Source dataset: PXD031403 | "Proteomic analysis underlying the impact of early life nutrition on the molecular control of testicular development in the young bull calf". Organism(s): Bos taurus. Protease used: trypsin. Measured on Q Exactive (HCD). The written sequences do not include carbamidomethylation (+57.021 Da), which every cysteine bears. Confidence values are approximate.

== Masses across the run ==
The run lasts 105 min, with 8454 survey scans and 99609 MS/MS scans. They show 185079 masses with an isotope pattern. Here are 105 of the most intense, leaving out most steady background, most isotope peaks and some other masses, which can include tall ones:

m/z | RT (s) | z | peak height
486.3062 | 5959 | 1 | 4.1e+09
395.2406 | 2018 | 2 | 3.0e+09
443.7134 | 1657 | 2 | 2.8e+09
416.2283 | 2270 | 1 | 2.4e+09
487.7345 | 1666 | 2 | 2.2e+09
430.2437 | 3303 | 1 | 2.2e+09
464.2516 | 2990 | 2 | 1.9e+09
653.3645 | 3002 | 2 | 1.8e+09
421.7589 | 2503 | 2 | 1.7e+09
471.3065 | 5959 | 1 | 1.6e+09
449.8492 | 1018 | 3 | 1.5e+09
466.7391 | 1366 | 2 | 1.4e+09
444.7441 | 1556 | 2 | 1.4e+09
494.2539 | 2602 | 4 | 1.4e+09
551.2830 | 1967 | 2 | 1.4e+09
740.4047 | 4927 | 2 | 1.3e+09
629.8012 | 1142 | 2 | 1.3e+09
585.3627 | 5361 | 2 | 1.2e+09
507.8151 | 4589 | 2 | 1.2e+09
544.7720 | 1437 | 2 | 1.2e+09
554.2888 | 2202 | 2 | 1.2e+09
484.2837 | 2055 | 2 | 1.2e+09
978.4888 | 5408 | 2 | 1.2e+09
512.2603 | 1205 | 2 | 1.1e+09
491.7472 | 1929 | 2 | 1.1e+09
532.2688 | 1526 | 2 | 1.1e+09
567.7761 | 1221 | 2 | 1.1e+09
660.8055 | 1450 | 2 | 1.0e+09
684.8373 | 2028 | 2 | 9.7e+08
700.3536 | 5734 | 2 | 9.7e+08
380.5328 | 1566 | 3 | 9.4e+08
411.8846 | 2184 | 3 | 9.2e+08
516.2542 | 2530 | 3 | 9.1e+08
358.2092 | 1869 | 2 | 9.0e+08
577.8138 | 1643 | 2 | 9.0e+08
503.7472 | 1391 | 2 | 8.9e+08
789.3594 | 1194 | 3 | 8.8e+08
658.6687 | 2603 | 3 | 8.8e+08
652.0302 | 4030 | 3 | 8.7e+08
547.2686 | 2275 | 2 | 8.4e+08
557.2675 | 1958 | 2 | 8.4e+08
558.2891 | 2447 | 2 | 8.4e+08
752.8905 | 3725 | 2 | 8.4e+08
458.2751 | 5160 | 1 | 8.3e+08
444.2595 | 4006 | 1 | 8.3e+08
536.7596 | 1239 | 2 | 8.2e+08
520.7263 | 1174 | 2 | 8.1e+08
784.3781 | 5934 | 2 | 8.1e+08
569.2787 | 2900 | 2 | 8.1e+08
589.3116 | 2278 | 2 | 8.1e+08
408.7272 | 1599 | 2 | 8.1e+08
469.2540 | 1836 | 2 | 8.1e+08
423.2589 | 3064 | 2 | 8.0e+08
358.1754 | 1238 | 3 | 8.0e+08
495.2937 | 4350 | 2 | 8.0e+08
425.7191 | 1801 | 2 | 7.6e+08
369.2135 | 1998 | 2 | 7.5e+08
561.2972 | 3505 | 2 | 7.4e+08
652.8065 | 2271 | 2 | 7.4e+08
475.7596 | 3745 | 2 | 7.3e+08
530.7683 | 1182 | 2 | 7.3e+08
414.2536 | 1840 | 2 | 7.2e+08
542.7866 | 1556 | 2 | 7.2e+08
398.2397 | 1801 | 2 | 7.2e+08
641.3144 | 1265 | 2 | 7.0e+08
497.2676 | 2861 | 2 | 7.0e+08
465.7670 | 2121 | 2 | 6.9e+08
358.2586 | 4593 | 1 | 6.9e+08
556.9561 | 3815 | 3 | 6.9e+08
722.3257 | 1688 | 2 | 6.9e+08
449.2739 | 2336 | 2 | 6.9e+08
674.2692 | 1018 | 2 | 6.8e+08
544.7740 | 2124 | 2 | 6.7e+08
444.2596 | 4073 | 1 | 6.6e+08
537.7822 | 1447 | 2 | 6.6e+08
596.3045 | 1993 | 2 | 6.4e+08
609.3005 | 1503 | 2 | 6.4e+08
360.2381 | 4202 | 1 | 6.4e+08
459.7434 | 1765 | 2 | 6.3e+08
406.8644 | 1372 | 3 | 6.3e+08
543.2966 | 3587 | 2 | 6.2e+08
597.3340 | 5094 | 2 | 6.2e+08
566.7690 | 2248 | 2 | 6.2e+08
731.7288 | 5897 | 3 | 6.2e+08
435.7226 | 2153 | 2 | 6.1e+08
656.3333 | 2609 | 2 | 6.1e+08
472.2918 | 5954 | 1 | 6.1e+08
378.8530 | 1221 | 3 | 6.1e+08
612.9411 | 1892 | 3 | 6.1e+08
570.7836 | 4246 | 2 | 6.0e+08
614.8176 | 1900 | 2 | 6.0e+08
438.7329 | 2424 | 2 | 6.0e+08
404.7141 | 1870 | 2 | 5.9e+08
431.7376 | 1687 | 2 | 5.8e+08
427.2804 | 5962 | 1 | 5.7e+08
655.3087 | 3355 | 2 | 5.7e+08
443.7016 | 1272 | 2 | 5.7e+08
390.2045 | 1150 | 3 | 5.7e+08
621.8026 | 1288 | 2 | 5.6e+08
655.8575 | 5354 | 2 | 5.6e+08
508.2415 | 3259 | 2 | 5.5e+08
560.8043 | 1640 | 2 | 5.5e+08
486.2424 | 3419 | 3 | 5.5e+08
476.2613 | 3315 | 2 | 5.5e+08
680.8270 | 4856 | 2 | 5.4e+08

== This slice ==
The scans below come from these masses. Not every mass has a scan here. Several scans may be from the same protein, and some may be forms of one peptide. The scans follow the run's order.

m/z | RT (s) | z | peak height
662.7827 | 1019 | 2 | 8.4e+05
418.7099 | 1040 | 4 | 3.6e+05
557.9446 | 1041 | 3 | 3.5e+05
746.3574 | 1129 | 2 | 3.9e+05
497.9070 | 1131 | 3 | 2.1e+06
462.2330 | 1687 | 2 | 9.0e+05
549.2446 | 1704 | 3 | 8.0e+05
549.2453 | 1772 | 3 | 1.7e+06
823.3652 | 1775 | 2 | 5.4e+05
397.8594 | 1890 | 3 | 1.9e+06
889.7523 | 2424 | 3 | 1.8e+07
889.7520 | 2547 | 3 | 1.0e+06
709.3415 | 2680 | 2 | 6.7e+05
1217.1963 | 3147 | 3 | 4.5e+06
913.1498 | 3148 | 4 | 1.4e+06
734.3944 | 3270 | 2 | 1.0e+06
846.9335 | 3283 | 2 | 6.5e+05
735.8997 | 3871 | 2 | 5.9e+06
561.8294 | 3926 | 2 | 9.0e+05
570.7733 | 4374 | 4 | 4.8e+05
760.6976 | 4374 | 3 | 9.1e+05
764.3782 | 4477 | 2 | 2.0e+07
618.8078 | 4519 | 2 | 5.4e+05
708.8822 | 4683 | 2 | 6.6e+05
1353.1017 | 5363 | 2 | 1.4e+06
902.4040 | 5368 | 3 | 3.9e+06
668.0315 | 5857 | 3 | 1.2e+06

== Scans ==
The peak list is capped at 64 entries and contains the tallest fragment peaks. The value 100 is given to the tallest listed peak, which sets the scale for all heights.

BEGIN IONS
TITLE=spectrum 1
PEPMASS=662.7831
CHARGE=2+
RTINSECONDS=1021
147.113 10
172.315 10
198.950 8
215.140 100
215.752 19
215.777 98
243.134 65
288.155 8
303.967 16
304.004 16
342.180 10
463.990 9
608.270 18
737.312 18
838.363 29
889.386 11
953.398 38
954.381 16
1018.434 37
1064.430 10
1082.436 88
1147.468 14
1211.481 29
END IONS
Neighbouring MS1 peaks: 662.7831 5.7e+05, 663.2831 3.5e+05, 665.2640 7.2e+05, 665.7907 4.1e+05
Fragment assignments:
mz,ion
147.113,y1
608.270,y5
737.312,y6
838.363,y7
953.398,y8
1082.436,y9
1211.481,y10
243.134,b2
889.386,y8-CH4SO
1018.434,y9-CH4SO
1064.430,y9-H2O
215.140,a2
Putative peptide: IEEDTENM[Oxidation]AEK (confident)
From: VPS37B subunit of ESCRT-I (VPS37B, A0A3Q1NLW9)

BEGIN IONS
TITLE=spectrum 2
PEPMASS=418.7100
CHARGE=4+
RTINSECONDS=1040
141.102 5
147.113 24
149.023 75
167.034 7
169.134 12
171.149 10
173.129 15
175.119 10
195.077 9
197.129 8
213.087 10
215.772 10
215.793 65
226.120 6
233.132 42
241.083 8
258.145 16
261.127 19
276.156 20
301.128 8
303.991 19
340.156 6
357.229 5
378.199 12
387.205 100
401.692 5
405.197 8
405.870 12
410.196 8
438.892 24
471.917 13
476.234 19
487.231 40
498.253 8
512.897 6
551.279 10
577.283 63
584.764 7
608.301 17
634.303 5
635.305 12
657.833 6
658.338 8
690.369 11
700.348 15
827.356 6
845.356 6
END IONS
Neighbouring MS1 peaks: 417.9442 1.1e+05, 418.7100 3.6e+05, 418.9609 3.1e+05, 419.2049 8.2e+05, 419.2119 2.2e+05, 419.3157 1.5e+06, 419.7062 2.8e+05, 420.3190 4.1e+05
Fragment assignments:
mz,ion
147.113,y1
276.156,y2
476.234,y4
487.231,y8^2
551.279,y9^2
608.301,y10^2
405.870,y10^3
657.833,y11^2
438.892,y11^3
471.917,y12^3
258.145,y2-H2O
241.083,b2-H2O
658.338,y11^2 iso1
Putative peptide: EEVVNKPDREEAEK (confident)
From: Telomerase-binding protein EST1A (SMG6, A0AAA9TNL5)

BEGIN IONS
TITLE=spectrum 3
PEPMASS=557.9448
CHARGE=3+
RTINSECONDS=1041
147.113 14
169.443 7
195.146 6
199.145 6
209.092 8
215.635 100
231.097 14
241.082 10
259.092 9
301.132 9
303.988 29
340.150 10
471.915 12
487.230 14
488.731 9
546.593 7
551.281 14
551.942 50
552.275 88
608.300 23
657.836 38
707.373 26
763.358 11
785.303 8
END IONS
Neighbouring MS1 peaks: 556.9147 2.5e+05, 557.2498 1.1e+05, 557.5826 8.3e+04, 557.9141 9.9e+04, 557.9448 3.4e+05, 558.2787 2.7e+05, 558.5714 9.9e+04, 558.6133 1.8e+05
Same neutral mass as scan 2, in a different charge state and at about the same time. Recurring here: that scan's y1, y8^2, y9^2, y10^2, y11^2 and y12^3.
Fragment assignments:
mz,ion
147.113,y1
487.230,y8^2
551.281,y9^2
608.300,y10^2
657.836,y11^2
707.373,y12^2
471.915,y12^3
259.092,b2
763.358,b13^2
241.082,b2-H2O
340.150,b3-H2O
231.097,a2
551.942,precursor-H2O^3
552.275,precursor-NH3^3
199.145,int(VV)
Putative peptide: EEVVNKPDREEAEK (fairly confident)
From: Telomerase-binding protein EST1A (SMG6, A0AAA9TNL5)

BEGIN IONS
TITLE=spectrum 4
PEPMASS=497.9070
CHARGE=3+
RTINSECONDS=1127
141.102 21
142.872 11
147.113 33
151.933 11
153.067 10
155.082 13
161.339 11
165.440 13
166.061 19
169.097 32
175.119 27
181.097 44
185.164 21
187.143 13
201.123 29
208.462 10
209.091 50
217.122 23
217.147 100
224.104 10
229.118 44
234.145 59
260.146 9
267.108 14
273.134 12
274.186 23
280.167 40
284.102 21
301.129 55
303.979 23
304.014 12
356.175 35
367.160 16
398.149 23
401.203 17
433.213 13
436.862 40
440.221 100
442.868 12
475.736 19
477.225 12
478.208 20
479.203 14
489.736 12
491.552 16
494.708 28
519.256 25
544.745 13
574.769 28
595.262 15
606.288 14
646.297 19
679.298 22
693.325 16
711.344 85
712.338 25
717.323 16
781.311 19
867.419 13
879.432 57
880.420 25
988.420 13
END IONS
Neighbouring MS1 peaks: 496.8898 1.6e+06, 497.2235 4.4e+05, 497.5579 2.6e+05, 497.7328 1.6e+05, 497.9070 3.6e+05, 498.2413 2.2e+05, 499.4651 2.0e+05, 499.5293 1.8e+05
Fragment assignments:
mz,ion
147.113,y1
234.145,y2
477.225,y4
711.344,y6
356.175,y6^2
879.432,y8
440.221,y8^2
475.736,y9^2
519.256,y10^2
217.122,y2-NH3
693.325,y6-H2O
574.769,y11-H2O^2
209.091,b2-H2O
478.208,int(PHQD)
646.297,int(PAPHQD)
Putative peptide: EPVESAPAPHQDSK (confident)
From: Death-inducer obliterator 1 (DIDO1, E1BCR2)

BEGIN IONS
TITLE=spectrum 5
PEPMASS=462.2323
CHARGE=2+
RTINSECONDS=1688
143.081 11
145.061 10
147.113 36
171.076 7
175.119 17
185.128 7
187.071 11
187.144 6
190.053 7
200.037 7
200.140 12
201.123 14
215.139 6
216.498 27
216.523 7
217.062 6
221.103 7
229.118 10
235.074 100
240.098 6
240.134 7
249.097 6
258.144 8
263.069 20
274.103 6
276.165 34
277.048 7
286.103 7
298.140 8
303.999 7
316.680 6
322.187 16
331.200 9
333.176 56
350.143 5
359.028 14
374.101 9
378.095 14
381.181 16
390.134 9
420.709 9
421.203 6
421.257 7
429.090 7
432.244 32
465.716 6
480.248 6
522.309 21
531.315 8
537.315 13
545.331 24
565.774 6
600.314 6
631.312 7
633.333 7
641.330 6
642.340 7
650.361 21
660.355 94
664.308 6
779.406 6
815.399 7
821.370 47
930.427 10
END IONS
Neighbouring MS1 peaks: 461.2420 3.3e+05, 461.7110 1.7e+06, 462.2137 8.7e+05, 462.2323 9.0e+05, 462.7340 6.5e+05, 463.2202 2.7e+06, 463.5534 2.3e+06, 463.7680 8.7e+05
Fragment assignments:
mz,ion
175.119,y1
322.187,y2
421.257,y3
522.309,y4
650.361,y5
779.406,y6
145.061,b2
274.103,b3
633.333,y5-NH3
316.680,y5-H2O^2
Putative peptide: SGEQTVFR (fairly confident)
From: DNA topoisomerase (TOP3B, A0A3Q1LUZ8)

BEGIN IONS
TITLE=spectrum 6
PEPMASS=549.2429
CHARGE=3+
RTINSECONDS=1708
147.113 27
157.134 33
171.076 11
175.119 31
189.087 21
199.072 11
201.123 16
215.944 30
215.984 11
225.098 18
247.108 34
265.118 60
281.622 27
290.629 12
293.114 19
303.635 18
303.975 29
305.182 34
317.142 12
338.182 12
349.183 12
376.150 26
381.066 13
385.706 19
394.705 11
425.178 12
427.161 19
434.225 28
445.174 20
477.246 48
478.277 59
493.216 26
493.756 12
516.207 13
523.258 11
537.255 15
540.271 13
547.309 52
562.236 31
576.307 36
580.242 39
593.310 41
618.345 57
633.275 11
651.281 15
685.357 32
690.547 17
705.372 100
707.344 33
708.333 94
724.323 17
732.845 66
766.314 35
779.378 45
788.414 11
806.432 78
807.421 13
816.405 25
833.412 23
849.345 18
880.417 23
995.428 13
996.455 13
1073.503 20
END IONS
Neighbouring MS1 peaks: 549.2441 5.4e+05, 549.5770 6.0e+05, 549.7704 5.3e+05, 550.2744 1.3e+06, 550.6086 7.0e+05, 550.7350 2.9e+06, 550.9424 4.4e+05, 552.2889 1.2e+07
Fragment assignments:
mz,ion
175.119,y1
478.277,y4
593.310,y5
708.333,y6
779.378,y7
880.417,y8
995.428,y9
225.098,b2
493.216,b5
247.108,b5^2
580.242,b6
290.629,b6^2
651.281,b7
766.314,b8
562.236,b6-H2O
281.622,b6-H2O^2
633.275,b7-H2O
317.142,b7-H2O^2
849.345,b9-H2O
425.178,b9-H2O^2
Putative peptide: HSGPNSADTAN[Deamidated]DGFVR (confident)
From: Heterogeneous nuclear ribonucleoprotein F (HNRNPF, Q5E9J1)

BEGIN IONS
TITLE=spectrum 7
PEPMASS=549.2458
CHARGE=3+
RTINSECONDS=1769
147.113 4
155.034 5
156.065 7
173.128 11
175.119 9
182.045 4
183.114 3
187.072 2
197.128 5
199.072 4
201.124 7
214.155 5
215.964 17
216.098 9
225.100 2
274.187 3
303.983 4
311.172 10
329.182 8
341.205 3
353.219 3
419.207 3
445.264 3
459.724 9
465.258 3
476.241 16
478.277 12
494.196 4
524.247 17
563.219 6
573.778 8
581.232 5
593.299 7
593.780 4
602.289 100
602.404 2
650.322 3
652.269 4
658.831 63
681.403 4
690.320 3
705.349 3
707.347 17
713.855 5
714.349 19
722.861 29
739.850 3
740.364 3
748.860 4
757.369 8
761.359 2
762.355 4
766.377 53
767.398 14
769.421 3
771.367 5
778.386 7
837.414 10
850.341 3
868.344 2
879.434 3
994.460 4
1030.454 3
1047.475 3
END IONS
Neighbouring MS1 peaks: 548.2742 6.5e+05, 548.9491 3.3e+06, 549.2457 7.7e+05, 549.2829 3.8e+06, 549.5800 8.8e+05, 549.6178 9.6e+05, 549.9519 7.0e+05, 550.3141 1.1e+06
Same precursor as scan 6. A modification may sit on another residue here, which would move the fragments between the two sites. Recurring here: scan 6's b2, y1, y4 and y5.
Fragment assignments:
mz,ion
175.119,y1
274.187,y2
478.277,y4
593.299,y5
707.347,y6
778.386,y7
879.434,y8
994.460,y9
225.100,b2
494.196,b5
581.232,b6
652.269,b7
868.344,b9
690.320,y6-NH3
761.359,y7-NH3
524.247,y10-H2O^2
563.219,b6-H2O
850.341,b9-H2O
Putative peptide: HSGPN[Deamidated]SADTANDGFVR (fairly confident)
From: Heterogeneous nuclear ribonucleoprotein F (HNRNPF, Q5E9J1)

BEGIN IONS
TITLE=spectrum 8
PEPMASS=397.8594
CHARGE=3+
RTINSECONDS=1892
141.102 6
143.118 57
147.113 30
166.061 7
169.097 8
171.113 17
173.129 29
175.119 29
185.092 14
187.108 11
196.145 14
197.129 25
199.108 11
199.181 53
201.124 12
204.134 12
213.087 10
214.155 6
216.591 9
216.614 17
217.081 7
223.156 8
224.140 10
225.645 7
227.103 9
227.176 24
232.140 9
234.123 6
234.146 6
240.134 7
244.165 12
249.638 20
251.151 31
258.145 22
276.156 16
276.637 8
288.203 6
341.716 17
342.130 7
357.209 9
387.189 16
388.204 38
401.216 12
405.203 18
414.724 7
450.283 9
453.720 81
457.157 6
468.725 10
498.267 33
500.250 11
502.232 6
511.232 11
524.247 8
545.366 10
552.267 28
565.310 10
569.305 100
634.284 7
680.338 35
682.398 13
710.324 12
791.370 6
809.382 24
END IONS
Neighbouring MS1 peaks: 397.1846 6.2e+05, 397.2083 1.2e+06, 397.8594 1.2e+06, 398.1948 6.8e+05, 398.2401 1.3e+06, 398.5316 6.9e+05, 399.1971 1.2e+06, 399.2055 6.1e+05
Fragment assignments:
mz,ion
175.119,y1
450.283,y3
225.645,y3^2
565.310,y4
680.338,y5
809.382,y6
453.720,y7^2
511.232,y8^2
171.113,b2
791.370,y6-H2O
502.232,y8-H2O^2
143.118,a2
258.145,a3
342.130,int(DPE)
457.157,int(DPED)
Putative peptide: AVDPEDDFKR (confident)
From: EBNA1 binding protein 2 (EBNA1BP2, F1MUZ0)

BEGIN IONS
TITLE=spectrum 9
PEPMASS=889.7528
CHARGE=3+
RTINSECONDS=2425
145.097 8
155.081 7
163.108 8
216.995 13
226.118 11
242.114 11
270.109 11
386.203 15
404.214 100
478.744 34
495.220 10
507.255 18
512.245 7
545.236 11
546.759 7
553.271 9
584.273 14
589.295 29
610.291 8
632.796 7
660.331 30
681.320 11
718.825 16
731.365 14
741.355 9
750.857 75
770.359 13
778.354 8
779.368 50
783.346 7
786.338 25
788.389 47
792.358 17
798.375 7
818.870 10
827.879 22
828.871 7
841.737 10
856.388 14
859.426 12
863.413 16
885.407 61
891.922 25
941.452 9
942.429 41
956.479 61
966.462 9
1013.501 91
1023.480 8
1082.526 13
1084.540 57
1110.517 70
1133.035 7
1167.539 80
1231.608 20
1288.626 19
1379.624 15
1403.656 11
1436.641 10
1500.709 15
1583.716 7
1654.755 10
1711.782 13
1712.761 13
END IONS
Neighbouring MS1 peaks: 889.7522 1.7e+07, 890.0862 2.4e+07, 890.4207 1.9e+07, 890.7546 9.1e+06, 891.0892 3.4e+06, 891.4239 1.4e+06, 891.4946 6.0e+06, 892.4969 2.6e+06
Fragment assignments: none
Putative peptide: unknown

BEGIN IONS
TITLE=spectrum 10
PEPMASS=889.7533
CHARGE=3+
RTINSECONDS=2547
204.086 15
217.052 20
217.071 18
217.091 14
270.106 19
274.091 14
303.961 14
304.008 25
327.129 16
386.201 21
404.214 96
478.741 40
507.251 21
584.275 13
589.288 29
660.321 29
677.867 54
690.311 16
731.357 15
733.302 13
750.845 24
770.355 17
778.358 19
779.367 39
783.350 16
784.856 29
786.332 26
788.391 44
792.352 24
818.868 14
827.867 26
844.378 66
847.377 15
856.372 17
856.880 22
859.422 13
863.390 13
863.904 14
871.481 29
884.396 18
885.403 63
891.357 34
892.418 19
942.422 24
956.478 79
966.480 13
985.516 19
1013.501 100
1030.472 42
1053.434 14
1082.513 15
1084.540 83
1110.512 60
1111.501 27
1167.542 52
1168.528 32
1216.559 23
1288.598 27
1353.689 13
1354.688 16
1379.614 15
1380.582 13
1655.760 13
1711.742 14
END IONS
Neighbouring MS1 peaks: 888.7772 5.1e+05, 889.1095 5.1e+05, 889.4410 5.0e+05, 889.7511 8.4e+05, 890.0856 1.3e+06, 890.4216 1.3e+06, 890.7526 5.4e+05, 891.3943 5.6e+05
Fragment assignments:
mz,ion
856.372,y8
792.352,y16^2
827.867,y17^2
1711.742,y18
956.478,b9
478.741,b9^2
1013.501,b10
507.251,b10^2
1084.540,b11
783.350,y16-H2O^2
818.868,y17-H2O^2
847.377,y18-H2O^2
386.201,int(GSLQ)
Putative peptide: RSTAP[Oxidation]AREAGAPGGMGSLQPPGEEGDR (doubtful)
From: Axin 2 (AXIN2, G3X7P3), if the peptide is right

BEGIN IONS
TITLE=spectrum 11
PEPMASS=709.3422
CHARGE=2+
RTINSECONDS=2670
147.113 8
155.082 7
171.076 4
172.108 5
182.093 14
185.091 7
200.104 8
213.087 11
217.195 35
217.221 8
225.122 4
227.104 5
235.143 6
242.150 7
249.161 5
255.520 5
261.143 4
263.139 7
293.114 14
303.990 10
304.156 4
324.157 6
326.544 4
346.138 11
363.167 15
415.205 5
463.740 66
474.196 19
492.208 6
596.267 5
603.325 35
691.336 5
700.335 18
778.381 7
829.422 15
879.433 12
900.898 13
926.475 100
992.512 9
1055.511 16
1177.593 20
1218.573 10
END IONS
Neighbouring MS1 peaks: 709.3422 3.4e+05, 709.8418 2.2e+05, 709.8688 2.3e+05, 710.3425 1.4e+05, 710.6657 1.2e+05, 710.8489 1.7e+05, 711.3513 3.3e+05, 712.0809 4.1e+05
Fragment assignments:
mz,ion
603.325,y5
829.422,y7
415.205,y7^2
926.475,y8
463.740,y8^2
1055.511,y9
1218.573,y10
200.104,b2
363.167,b3
492.208,b4
182.093,b2-H2O
346.138,b3-NH3
474.196,b4-H2O
172.108,a2
700.335,precursor-H2O^2
227.104,int(EP)
293.114,int(YE)
324.157,int(EPP)
Putative peptide: QAYEPPEPPAYR (fairly confident)
From: Thyroid receptor-interacting protein 6 (TRIP6, Q3SX26)

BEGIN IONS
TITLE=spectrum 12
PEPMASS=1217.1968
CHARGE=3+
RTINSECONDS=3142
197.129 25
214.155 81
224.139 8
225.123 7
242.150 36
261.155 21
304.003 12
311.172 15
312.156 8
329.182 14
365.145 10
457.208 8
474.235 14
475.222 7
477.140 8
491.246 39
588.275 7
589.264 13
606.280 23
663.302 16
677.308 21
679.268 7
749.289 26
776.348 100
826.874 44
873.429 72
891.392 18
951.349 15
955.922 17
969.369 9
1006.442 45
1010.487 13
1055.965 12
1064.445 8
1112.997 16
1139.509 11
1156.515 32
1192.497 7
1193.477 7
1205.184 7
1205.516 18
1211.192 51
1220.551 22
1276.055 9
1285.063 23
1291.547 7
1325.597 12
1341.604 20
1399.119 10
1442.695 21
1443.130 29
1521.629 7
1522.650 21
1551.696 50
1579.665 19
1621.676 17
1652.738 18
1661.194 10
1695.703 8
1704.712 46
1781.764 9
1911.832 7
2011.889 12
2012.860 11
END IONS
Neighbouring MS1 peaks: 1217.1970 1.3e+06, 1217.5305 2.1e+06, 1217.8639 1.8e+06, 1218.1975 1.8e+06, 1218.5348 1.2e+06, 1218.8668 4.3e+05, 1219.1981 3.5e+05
Fragment assignments:
mz,ion
261.155,y2
491.246,y4
677.308,y6
873.429,y8
1010.487,y9
1325.597,y12
663.302,y12^2
1551.696,y14
776.348,y14^2
1652.738,y15
826.874,y15^2
1781.764,y16
891.392,y16^2
955.922,y17^2
2011.889,y18
1006.442,y18^2
1055.965,y19^2
1112.997,y20^2
1156.515,y21^2
1220.551,y22^2
1285.063,y23^2
1341.604,y24^2
1399.119,y25^2
1579.665,y28^2
1661.194,y29^2
1704.712,y30^2
242.150,b2
329.182,b3
606.280,b5
1522.650,b27^2
1276.055,y23-H2O^2
1695.703,y30-H2O^2
224.139,b2-H2O
225.123,b2-NH3
311.172,b3-H2O
312.156,b3-NH3
474.235,b4-H2O
475.222,b4-NH3
588.275,b5-H2O
589.264,b5-NH3
749.289,b6-NH3
951.349,b8-NH3
1064.445,b9-NH3
1192.497,b10-H2O
1193.477,b10-NH3
1521.629,b13-H2O
1621.676,b14-NH3
214.155,a2
1211.192,precursor-H2O^3
197.129,int(PV)
365.145,int(SYN)
477.140,int(NCSD)
679.268,int(PEGEEH)
Putative peptide: QISYNCSDLEQSNVTEETPEGEEHPVADTENK (confident)
From: SERPINE1 mRNA binding protein 1 (SERBP1, A0AAF6DM04)

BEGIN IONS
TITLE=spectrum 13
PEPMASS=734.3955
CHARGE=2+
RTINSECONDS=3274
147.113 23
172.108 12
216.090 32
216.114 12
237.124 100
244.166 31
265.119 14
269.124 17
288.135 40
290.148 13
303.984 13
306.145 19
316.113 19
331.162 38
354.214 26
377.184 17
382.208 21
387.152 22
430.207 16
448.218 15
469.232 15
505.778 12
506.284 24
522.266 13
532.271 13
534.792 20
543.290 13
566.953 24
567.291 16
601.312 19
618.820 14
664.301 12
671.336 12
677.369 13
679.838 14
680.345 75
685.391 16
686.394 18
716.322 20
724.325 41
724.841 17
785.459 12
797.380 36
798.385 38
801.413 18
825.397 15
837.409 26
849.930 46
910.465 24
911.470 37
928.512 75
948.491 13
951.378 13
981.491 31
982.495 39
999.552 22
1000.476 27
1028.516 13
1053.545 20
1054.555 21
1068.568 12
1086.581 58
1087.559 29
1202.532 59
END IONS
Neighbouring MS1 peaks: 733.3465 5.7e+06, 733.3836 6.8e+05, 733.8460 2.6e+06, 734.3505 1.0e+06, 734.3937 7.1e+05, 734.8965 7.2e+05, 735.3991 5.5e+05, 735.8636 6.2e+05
Fragment assignments:
mz,ion
147.113,y1
532.271,y4
928.512,y8
999.552,y9
1086.581,y10
677.369,y13^2
269.124,b4
382.208,b5
469.232,b6
911.470,y8-NH3
1068.568,y10-H2O
534.792,y10-H2O^2
522.266,b7-H2O
354.214,a5
Putative peptide: GGPGLSAPSLVEQQK (confident)
From: Death-inducer obliterator 1 (DIDO1, E1BCR2)

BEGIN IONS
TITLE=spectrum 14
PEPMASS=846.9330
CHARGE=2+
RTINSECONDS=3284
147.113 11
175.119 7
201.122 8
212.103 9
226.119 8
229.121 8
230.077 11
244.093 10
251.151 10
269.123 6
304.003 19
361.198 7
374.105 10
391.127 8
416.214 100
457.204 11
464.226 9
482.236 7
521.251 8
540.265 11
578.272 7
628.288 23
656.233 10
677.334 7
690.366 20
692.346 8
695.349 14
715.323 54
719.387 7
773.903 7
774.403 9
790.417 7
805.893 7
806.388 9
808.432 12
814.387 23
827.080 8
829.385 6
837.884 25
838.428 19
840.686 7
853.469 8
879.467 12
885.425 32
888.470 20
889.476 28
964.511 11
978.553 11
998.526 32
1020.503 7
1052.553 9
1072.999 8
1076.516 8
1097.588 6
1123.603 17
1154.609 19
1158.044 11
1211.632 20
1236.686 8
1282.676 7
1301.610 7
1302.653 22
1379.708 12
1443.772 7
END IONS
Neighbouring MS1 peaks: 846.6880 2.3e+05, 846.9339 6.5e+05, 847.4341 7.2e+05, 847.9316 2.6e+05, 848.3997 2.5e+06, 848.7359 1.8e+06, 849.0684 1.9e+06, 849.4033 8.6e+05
Fragment assignments:
mz,ion
147.113,y1
416.214,y4
628.288,y6
715.323,y7
814.387,y8
885.425,y9
998.526,y10
1097.588,y11
1154.609,y12
1211.632,y13
1282.676,y14
1379.708,y15
690.366,y15^2
482.236,b7
695.349,b10
808.432,b11
879.467,b12
978.553,b13
773.903,y18-H2O^2
774.403,y18-NH3^2
464.226,b7-H2O
521.251,b8-H2O
578.272,b9-H2O
677.334,b10-H2O
790.417,b11-H2O
838.428,precursor-NH3^2
212.103,int(GGP)
226.119,int(GPA)
Putative peptide: AGAGGPAGGVLAVSPDPGDK (confident)
From: Transmembrane protein 157 (FAM174A, G3MYS9)

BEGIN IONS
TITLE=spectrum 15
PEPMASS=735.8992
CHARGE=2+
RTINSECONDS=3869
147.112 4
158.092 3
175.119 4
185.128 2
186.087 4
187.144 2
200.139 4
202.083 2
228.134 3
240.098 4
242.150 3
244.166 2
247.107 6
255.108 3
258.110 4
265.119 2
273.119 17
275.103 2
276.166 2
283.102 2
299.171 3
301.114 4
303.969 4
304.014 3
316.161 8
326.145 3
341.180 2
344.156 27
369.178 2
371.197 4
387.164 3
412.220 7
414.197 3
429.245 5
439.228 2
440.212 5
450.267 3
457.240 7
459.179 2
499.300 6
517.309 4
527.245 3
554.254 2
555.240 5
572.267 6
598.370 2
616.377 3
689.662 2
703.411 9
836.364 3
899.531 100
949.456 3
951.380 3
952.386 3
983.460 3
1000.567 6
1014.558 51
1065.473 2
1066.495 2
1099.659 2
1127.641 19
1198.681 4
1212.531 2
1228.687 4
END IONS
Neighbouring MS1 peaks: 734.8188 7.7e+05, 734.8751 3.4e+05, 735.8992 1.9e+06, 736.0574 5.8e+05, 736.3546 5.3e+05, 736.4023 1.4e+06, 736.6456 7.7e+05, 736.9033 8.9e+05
Fragment assignments:
mz,ion
175.119,y1
276.166,y2
517.309,y4
616.377,y5
703.411,y6
899.531,y8
450.267,y8^2
1014.558,y9
1127.641,y10
1198.681,y11
273.119,b3
344.156,b4
457.240,b5
572.267,b6
158.092,y1-NH3
499.300,y4-H2O
598.370,y5-H2O
255.108,b3-H2O
326.145,b4-H2O
439.228,b5-H2O
440.212,b5-NH3
554.254,b6-H2O
555.240,b6-NH3
316.161,a4
429.245,a5
185.128,int(AL)
186.087,int(NA)
200.139,int(VQ-CO)
202.083,int(SN)
228.134,int(VQ)
242.150,int(QL)
299.171,int(NAL)
414.197,int(NALD)
Putative peptide: ASNALDPVSVQLTR (confident)
From: Lysosomal Pro-X carboxypeptidase (PRCP, Q2TA14)

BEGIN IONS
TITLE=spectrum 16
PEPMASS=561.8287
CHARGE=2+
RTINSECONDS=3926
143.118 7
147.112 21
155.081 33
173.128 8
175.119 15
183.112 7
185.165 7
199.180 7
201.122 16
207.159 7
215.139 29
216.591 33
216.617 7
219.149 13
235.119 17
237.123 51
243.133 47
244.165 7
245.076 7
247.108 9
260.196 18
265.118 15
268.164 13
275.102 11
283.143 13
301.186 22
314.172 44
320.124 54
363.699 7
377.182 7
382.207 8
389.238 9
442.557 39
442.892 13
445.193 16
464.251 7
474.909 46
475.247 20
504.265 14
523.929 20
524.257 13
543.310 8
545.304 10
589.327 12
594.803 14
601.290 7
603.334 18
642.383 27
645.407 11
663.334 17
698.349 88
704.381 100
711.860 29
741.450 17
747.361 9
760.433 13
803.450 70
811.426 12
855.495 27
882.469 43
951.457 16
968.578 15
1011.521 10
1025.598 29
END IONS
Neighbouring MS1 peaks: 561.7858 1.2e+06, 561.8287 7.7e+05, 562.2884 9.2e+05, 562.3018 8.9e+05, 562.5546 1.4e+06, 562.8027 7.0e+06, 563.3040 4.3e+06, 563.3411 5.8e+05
Fragment assignments:
mz,ion
147.112,y1
244.165,y2
301.186,y3
543.310,y5
642.383,y6
741.450,y7
855.495,y8
968.578,y9
1025.598,y10
155.081,b2
268.164,b3
382.207,b4
464.251,b5-NH3
Putative peptide: PGLNVVLEGPK (confident)
From: EBNA1 binding protein 2 (EBNA1BP2, F1MUZ0)

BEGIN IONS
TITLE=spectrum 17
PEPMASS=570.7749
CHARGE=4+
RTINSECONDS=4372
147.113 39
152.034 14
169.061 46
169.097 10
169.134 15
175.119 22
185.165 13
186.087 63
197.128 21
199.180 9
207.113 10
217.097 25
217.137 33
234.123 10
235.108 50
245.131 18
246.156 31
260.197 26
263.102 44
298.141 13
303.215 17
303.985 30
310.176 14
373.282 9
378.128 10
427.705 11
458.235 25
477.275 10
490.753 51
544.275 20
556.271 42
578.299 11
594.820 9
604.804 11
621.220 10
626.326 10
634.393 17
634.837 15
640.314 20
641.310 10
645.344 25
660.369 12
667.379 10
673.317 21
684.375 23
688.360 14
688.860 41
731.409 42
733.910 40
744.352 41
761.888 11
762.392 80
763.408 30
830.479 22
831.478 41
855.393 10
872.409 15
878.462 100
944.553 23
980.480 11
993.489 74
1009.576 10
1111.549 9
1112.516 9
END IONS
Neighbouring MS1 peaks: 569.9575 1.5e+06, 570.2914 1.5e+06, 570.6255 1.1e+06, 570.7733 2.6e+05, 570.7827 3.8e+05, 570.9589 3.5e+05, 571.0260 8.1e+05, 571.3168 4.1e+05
Fragment assignments:
mz,ion
147.113,y1
310.176,y2
544.275,y4
673.317,y5
744.352,y6
872.409,y7
980.480,b9
490.753,b9^2
1111.549,b10
556.271,b10^2
604.804,b11^2
640.314,b12^2
855.393,y7-NH3
427.705,y7-H2O^2
641.310,b6-H2O
298.141,int(PAE)
Putative peptide: GNKPDFHLAMPAEQAESFYK (confident)
From: D-aminoacyl-tRNA deacylase 1 (DTD1, Q2T9V8)
Probable second peptide in the scan: FDDENFILK/2 at m/z 570.78, with y2 260.197, b2 263.102, y3 373.282, b3 378.128, y5 634.393, y7 878.462, y8 993.489

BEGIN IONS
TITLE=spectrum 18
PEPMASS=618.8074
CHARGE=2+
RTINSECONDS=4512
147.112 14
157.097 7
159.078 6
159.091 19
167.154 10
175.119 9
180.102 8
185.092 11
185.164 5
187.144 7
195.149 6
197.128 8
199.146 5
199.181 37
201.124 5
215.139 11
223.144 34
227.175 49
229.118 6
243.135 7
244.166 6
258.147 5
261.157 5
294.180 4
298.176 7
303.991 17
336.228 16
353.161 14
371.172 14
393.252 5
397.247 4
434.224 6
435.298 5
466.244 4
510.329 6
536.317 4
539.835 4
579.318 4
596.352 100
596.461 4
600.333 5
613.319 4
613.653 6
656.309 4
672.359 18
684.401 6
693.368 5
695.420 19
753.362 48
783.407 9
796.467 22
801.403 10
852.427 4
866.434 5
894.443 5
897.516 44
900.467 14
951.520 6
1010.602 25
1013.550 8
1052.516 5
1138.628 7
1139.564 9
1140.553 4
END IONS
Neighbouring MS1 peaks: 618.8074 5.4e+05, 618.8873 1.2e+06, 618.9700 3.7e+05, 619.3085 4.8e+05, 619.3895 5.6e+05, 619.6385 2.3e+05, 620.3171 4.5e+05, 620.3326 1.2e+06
Fragment assignments:
mz,ion
147.112,y1
261.157,y3
656.309,y6
753.362,y7
1052.516,y9
1139.564,y10
185.092,b2
371.172,b3
353.161,b3-H2O
466.244,b4-H2O
157.097,a2
159.091,immonium W
Putative peptide: PSWIPTMYGGK (confident)
From: Lysosomal Pro-X carboxypeptidase (PRCP, Q2TA14)

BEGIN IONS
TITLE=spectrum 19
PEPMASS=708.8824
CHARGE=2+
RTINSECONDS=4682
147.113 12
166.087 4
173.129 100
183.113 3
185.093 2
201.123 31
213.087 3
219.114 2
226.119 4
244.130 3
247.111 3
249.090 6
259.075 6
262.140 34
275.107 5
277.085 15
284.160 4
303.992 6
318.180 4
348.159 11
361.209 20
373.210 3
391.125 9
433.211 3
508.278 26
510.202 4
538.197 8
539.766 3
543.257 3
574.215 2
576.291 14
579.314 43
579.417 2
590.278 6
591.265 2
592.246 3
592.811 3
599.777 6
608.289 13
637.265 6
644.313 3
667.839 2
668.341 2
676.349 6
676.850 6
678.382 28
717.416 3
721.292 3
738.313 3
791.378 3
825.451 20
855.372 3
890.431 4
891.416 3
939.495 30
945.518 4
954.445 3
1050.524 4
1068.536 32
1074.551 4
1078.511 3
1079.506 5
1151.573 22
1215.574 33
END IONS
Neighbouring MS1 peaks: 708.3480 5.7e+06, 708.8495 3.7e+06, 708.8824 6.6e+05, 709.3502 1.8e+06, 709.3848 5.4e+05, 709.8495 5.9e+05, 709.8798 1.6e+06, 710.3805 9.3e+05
Fragment assignments:
mz,ion
147.113,y1
717.416,y6
945.518,y8
1074.551,y9
592.811,y10-H2O^2
Putative peptide: ITQEDIESILQK (fairly confident)
From: tRNA pseudouridine(55) synthase (TRUB1, A0AAA9T9C6)
Probable second peptide in the scan: TVM[Oxidation]ENFVAFVDK/2 at m/z 708.35, with b2 201.123, y2 262.140, b3 348.159, y3 361.209, y4 508.278, y5 579.314, y6 678.382, b6 738.313, y7 825.451, y8 939.495, y9 1068.536, y10 1215.574

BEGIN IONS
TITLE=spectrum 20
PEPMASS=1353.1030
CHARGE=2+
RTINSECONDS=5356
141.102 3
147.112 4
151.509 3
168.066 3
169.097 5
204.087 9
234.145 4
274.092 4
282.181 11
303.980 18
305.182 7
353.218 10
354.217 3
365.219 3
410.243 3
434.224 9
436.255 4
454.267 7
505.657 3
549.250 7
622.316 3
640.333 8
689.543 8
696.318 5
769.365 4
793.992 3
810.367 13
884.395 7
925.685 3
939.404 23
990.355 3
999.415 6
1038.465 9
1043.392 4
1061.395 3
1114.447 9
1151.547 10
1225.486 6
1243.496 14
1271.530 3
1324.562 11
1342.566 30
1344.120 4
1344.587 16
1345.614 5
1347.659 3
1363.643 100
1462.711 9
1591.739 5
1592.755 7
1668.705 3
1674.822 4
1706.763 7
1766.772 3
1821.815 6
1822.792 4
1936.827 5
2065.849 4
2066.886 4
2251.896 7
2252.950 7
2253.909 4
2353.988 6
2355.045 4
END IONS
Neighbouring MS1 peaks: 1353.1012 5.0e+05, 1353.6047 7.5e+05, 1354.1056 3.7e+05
Fragment assignments:
mz,ion
147.112,y1
234.145,y2
305.182,y3
434.224,y4
549.250,y5
696.318,y6
810.367,y7
939.404,y8
1038.465,y9
1151.547,y10
1363.643,y12
1462.711,y13
1591.739,y14
1706.763,y15
1821.815,y16
1936.827,y17
2065.849,y18
2251.896,y20
169.097,b2
282.181,b3
353.218,b4
454.267,b5
640.333,b7
769.365,b8
884.395,b9
999.415,b10
1114.447,b11
1243.496,b12
1342.566,b13
1766.772,b17
1345.614,y12-H2O
436.255,b5-H2O
622.316,b7-H2O
1225.486,b12-H2O
1324.562,b13-H2O
141.102,a2
1344.120,precursor-H2O^2
1344.587,precursor-NH3^2
1592.755,y14 iso1
Putative peptide: APLATGEEDDDEVPDLVENFDEASK (confident)
From: Transcription factor BTF3 (BTF3, F6PWU2)

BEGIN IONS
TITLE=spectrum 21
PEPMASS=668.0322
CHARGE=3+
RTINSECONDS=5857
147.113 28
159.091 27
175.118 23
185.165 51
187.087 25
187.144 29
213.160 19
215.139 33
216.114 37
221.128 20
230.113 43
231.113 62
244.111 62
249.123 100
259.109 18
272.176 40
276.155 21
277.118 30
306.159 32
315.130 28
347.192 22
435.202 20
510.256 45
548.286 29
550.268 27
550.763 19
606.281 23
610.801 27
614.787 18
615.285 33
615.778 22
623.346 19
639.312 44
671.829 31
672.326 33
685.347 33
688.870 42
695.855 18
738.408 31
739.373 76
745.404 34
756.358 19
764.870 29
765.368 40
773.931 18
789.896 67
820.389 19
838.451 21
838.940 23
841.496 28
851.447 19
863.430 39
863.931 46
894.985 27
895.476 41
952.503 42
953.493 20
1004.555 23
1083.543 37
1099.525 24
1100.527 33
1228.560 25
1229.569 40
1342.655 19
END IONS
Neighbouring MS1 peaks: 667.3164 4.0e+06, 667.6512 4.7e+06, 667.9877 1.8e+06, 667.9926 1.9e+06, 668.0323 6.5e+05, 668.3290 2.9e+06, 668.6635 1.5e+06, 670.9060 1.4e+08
Fragment assignments:
mz,ion
175.118,y1
841.496,y7
1004.555,y8
688.870,y12^2
738.408,y13^2
773.931,y14^2
838.451,y15^2
895.476,y16^2
213.160,b2
510.256,b5-NH3
185.165,a2
Putative peptide: VLNEAVGALMYHTITLTR (fairly confident)
From: C-terminal binding protein 1 (CTBP1, A0A3Q1M504)
Probable second peptide in the scan: GWTQWIEGDELHLEMR/3 at m/z 667.32, with b2 244.111, y2 306.159, y3 435.202, y4 548.286, y5 685.347, y9 1099.525, y10 1228.560

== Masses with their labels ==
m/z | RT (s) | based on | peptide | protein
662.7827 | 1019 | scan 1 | IEEDTENM[Oxidation]AEK | VPS37B
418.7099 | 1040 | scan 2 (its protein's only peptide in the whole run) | EEVVNKPDREEAEK | SMG6 (rests on one peptide)
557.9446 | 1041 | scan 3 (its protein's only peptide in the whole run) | EEVVNKPDREEAEK | SMG6 (rests on one peptide)
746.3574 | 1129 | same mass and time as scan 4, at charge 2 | EPVESAPAPHQDSK | DIDO1
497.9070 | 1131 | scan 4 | EPVESAPAPHQDSK | DIDO1
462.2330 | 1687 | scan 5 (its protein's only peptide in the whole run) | SGEQTVFR | TOP3B (rests on one peptide)
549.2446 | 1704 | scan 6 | HSGPNSADTAN[Deamidated]DGFVR | HNRNPF
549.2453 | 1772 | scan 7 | HSGPN[Deamidated]SADTANDGFVR | HNRNPF
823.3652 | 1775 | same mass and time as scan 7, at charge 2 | HSGPN[Deamidated]SADTANDGFVR | HNRNPF
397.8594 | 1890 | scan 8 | AVDPEDDFKR | EBNA1BP2
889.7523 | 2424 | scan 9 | no label | -
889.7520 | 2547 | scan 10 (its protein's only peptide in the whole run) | RSTAP[Oxidation]AREAGAPGGMGSLQPPGEEGDR (only a guess) | AXIN2, if the peptide is right (rests on one peptide)
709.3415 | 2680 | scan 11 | QAYEPPEPPAYR | TRIP6
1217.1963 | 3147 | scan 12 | QISYNCSDLEQSNVTEETPEGEEHPVADTENK | SERBP1
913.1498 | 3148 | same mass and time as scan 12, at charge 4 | QISYNCSDLEQSNVTEETPEGEEHPVADTENK | SERBP1
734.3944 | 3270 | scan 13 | GGPGLSAPSLVEQQK | DIDO1
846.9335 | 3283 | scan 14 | AGAGGPAGGVLAVSPDPGDK | FAM174A
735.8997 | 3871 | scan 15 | ASNALDPVSVQLTR | PRCP
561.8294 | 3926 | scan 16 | PGLNVVLEGPK | EBNA1BP2
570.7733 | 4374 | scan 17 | GNKPDFHLAMPAEQAESFYK | DTD1
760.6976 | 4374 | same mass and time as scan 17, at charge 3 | GNKPDFHLAMPAEQAESFYK | DTD1
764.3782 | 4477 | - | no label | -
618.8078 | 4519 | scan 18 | PSWIPTMYGGK | PRCP
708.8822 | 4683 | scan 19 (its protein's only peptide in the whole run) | ITQEDIESILQK | TRUB1 (rests on one peptide)
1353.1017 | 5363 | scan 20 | APLATGEEDDDEVPDLVENFDEASK | BTF3
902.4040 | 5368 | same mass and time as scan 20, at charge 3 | APLATGEEDDDEVPDLVENFDEASK | BTF3
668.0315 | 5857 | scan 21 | VLNEAVGALMYHTITLTR | CTBP1

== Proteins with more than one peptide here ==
- Scans 4 and 13: 2 peptides of Death-inducer obliterator 1 (DIDO1, E1BCR2). These scans cover residues 1339-1352 and 1457-1471 of its 2196 residues.
- Scans 8 and 16: 2 peptides of EBNA1 binding protein 2 (EBNA1BP2, F1MUZ0). These scans cover residues 34-44 and 94-103 of its 305 residues.
- Scans 15 and 18: 2 peptides of Lysosomal Pro-X carboxypeptidase (PRCP, Q2TA14). These scans cover residues 407-417 and 464-477 of its 499 residues.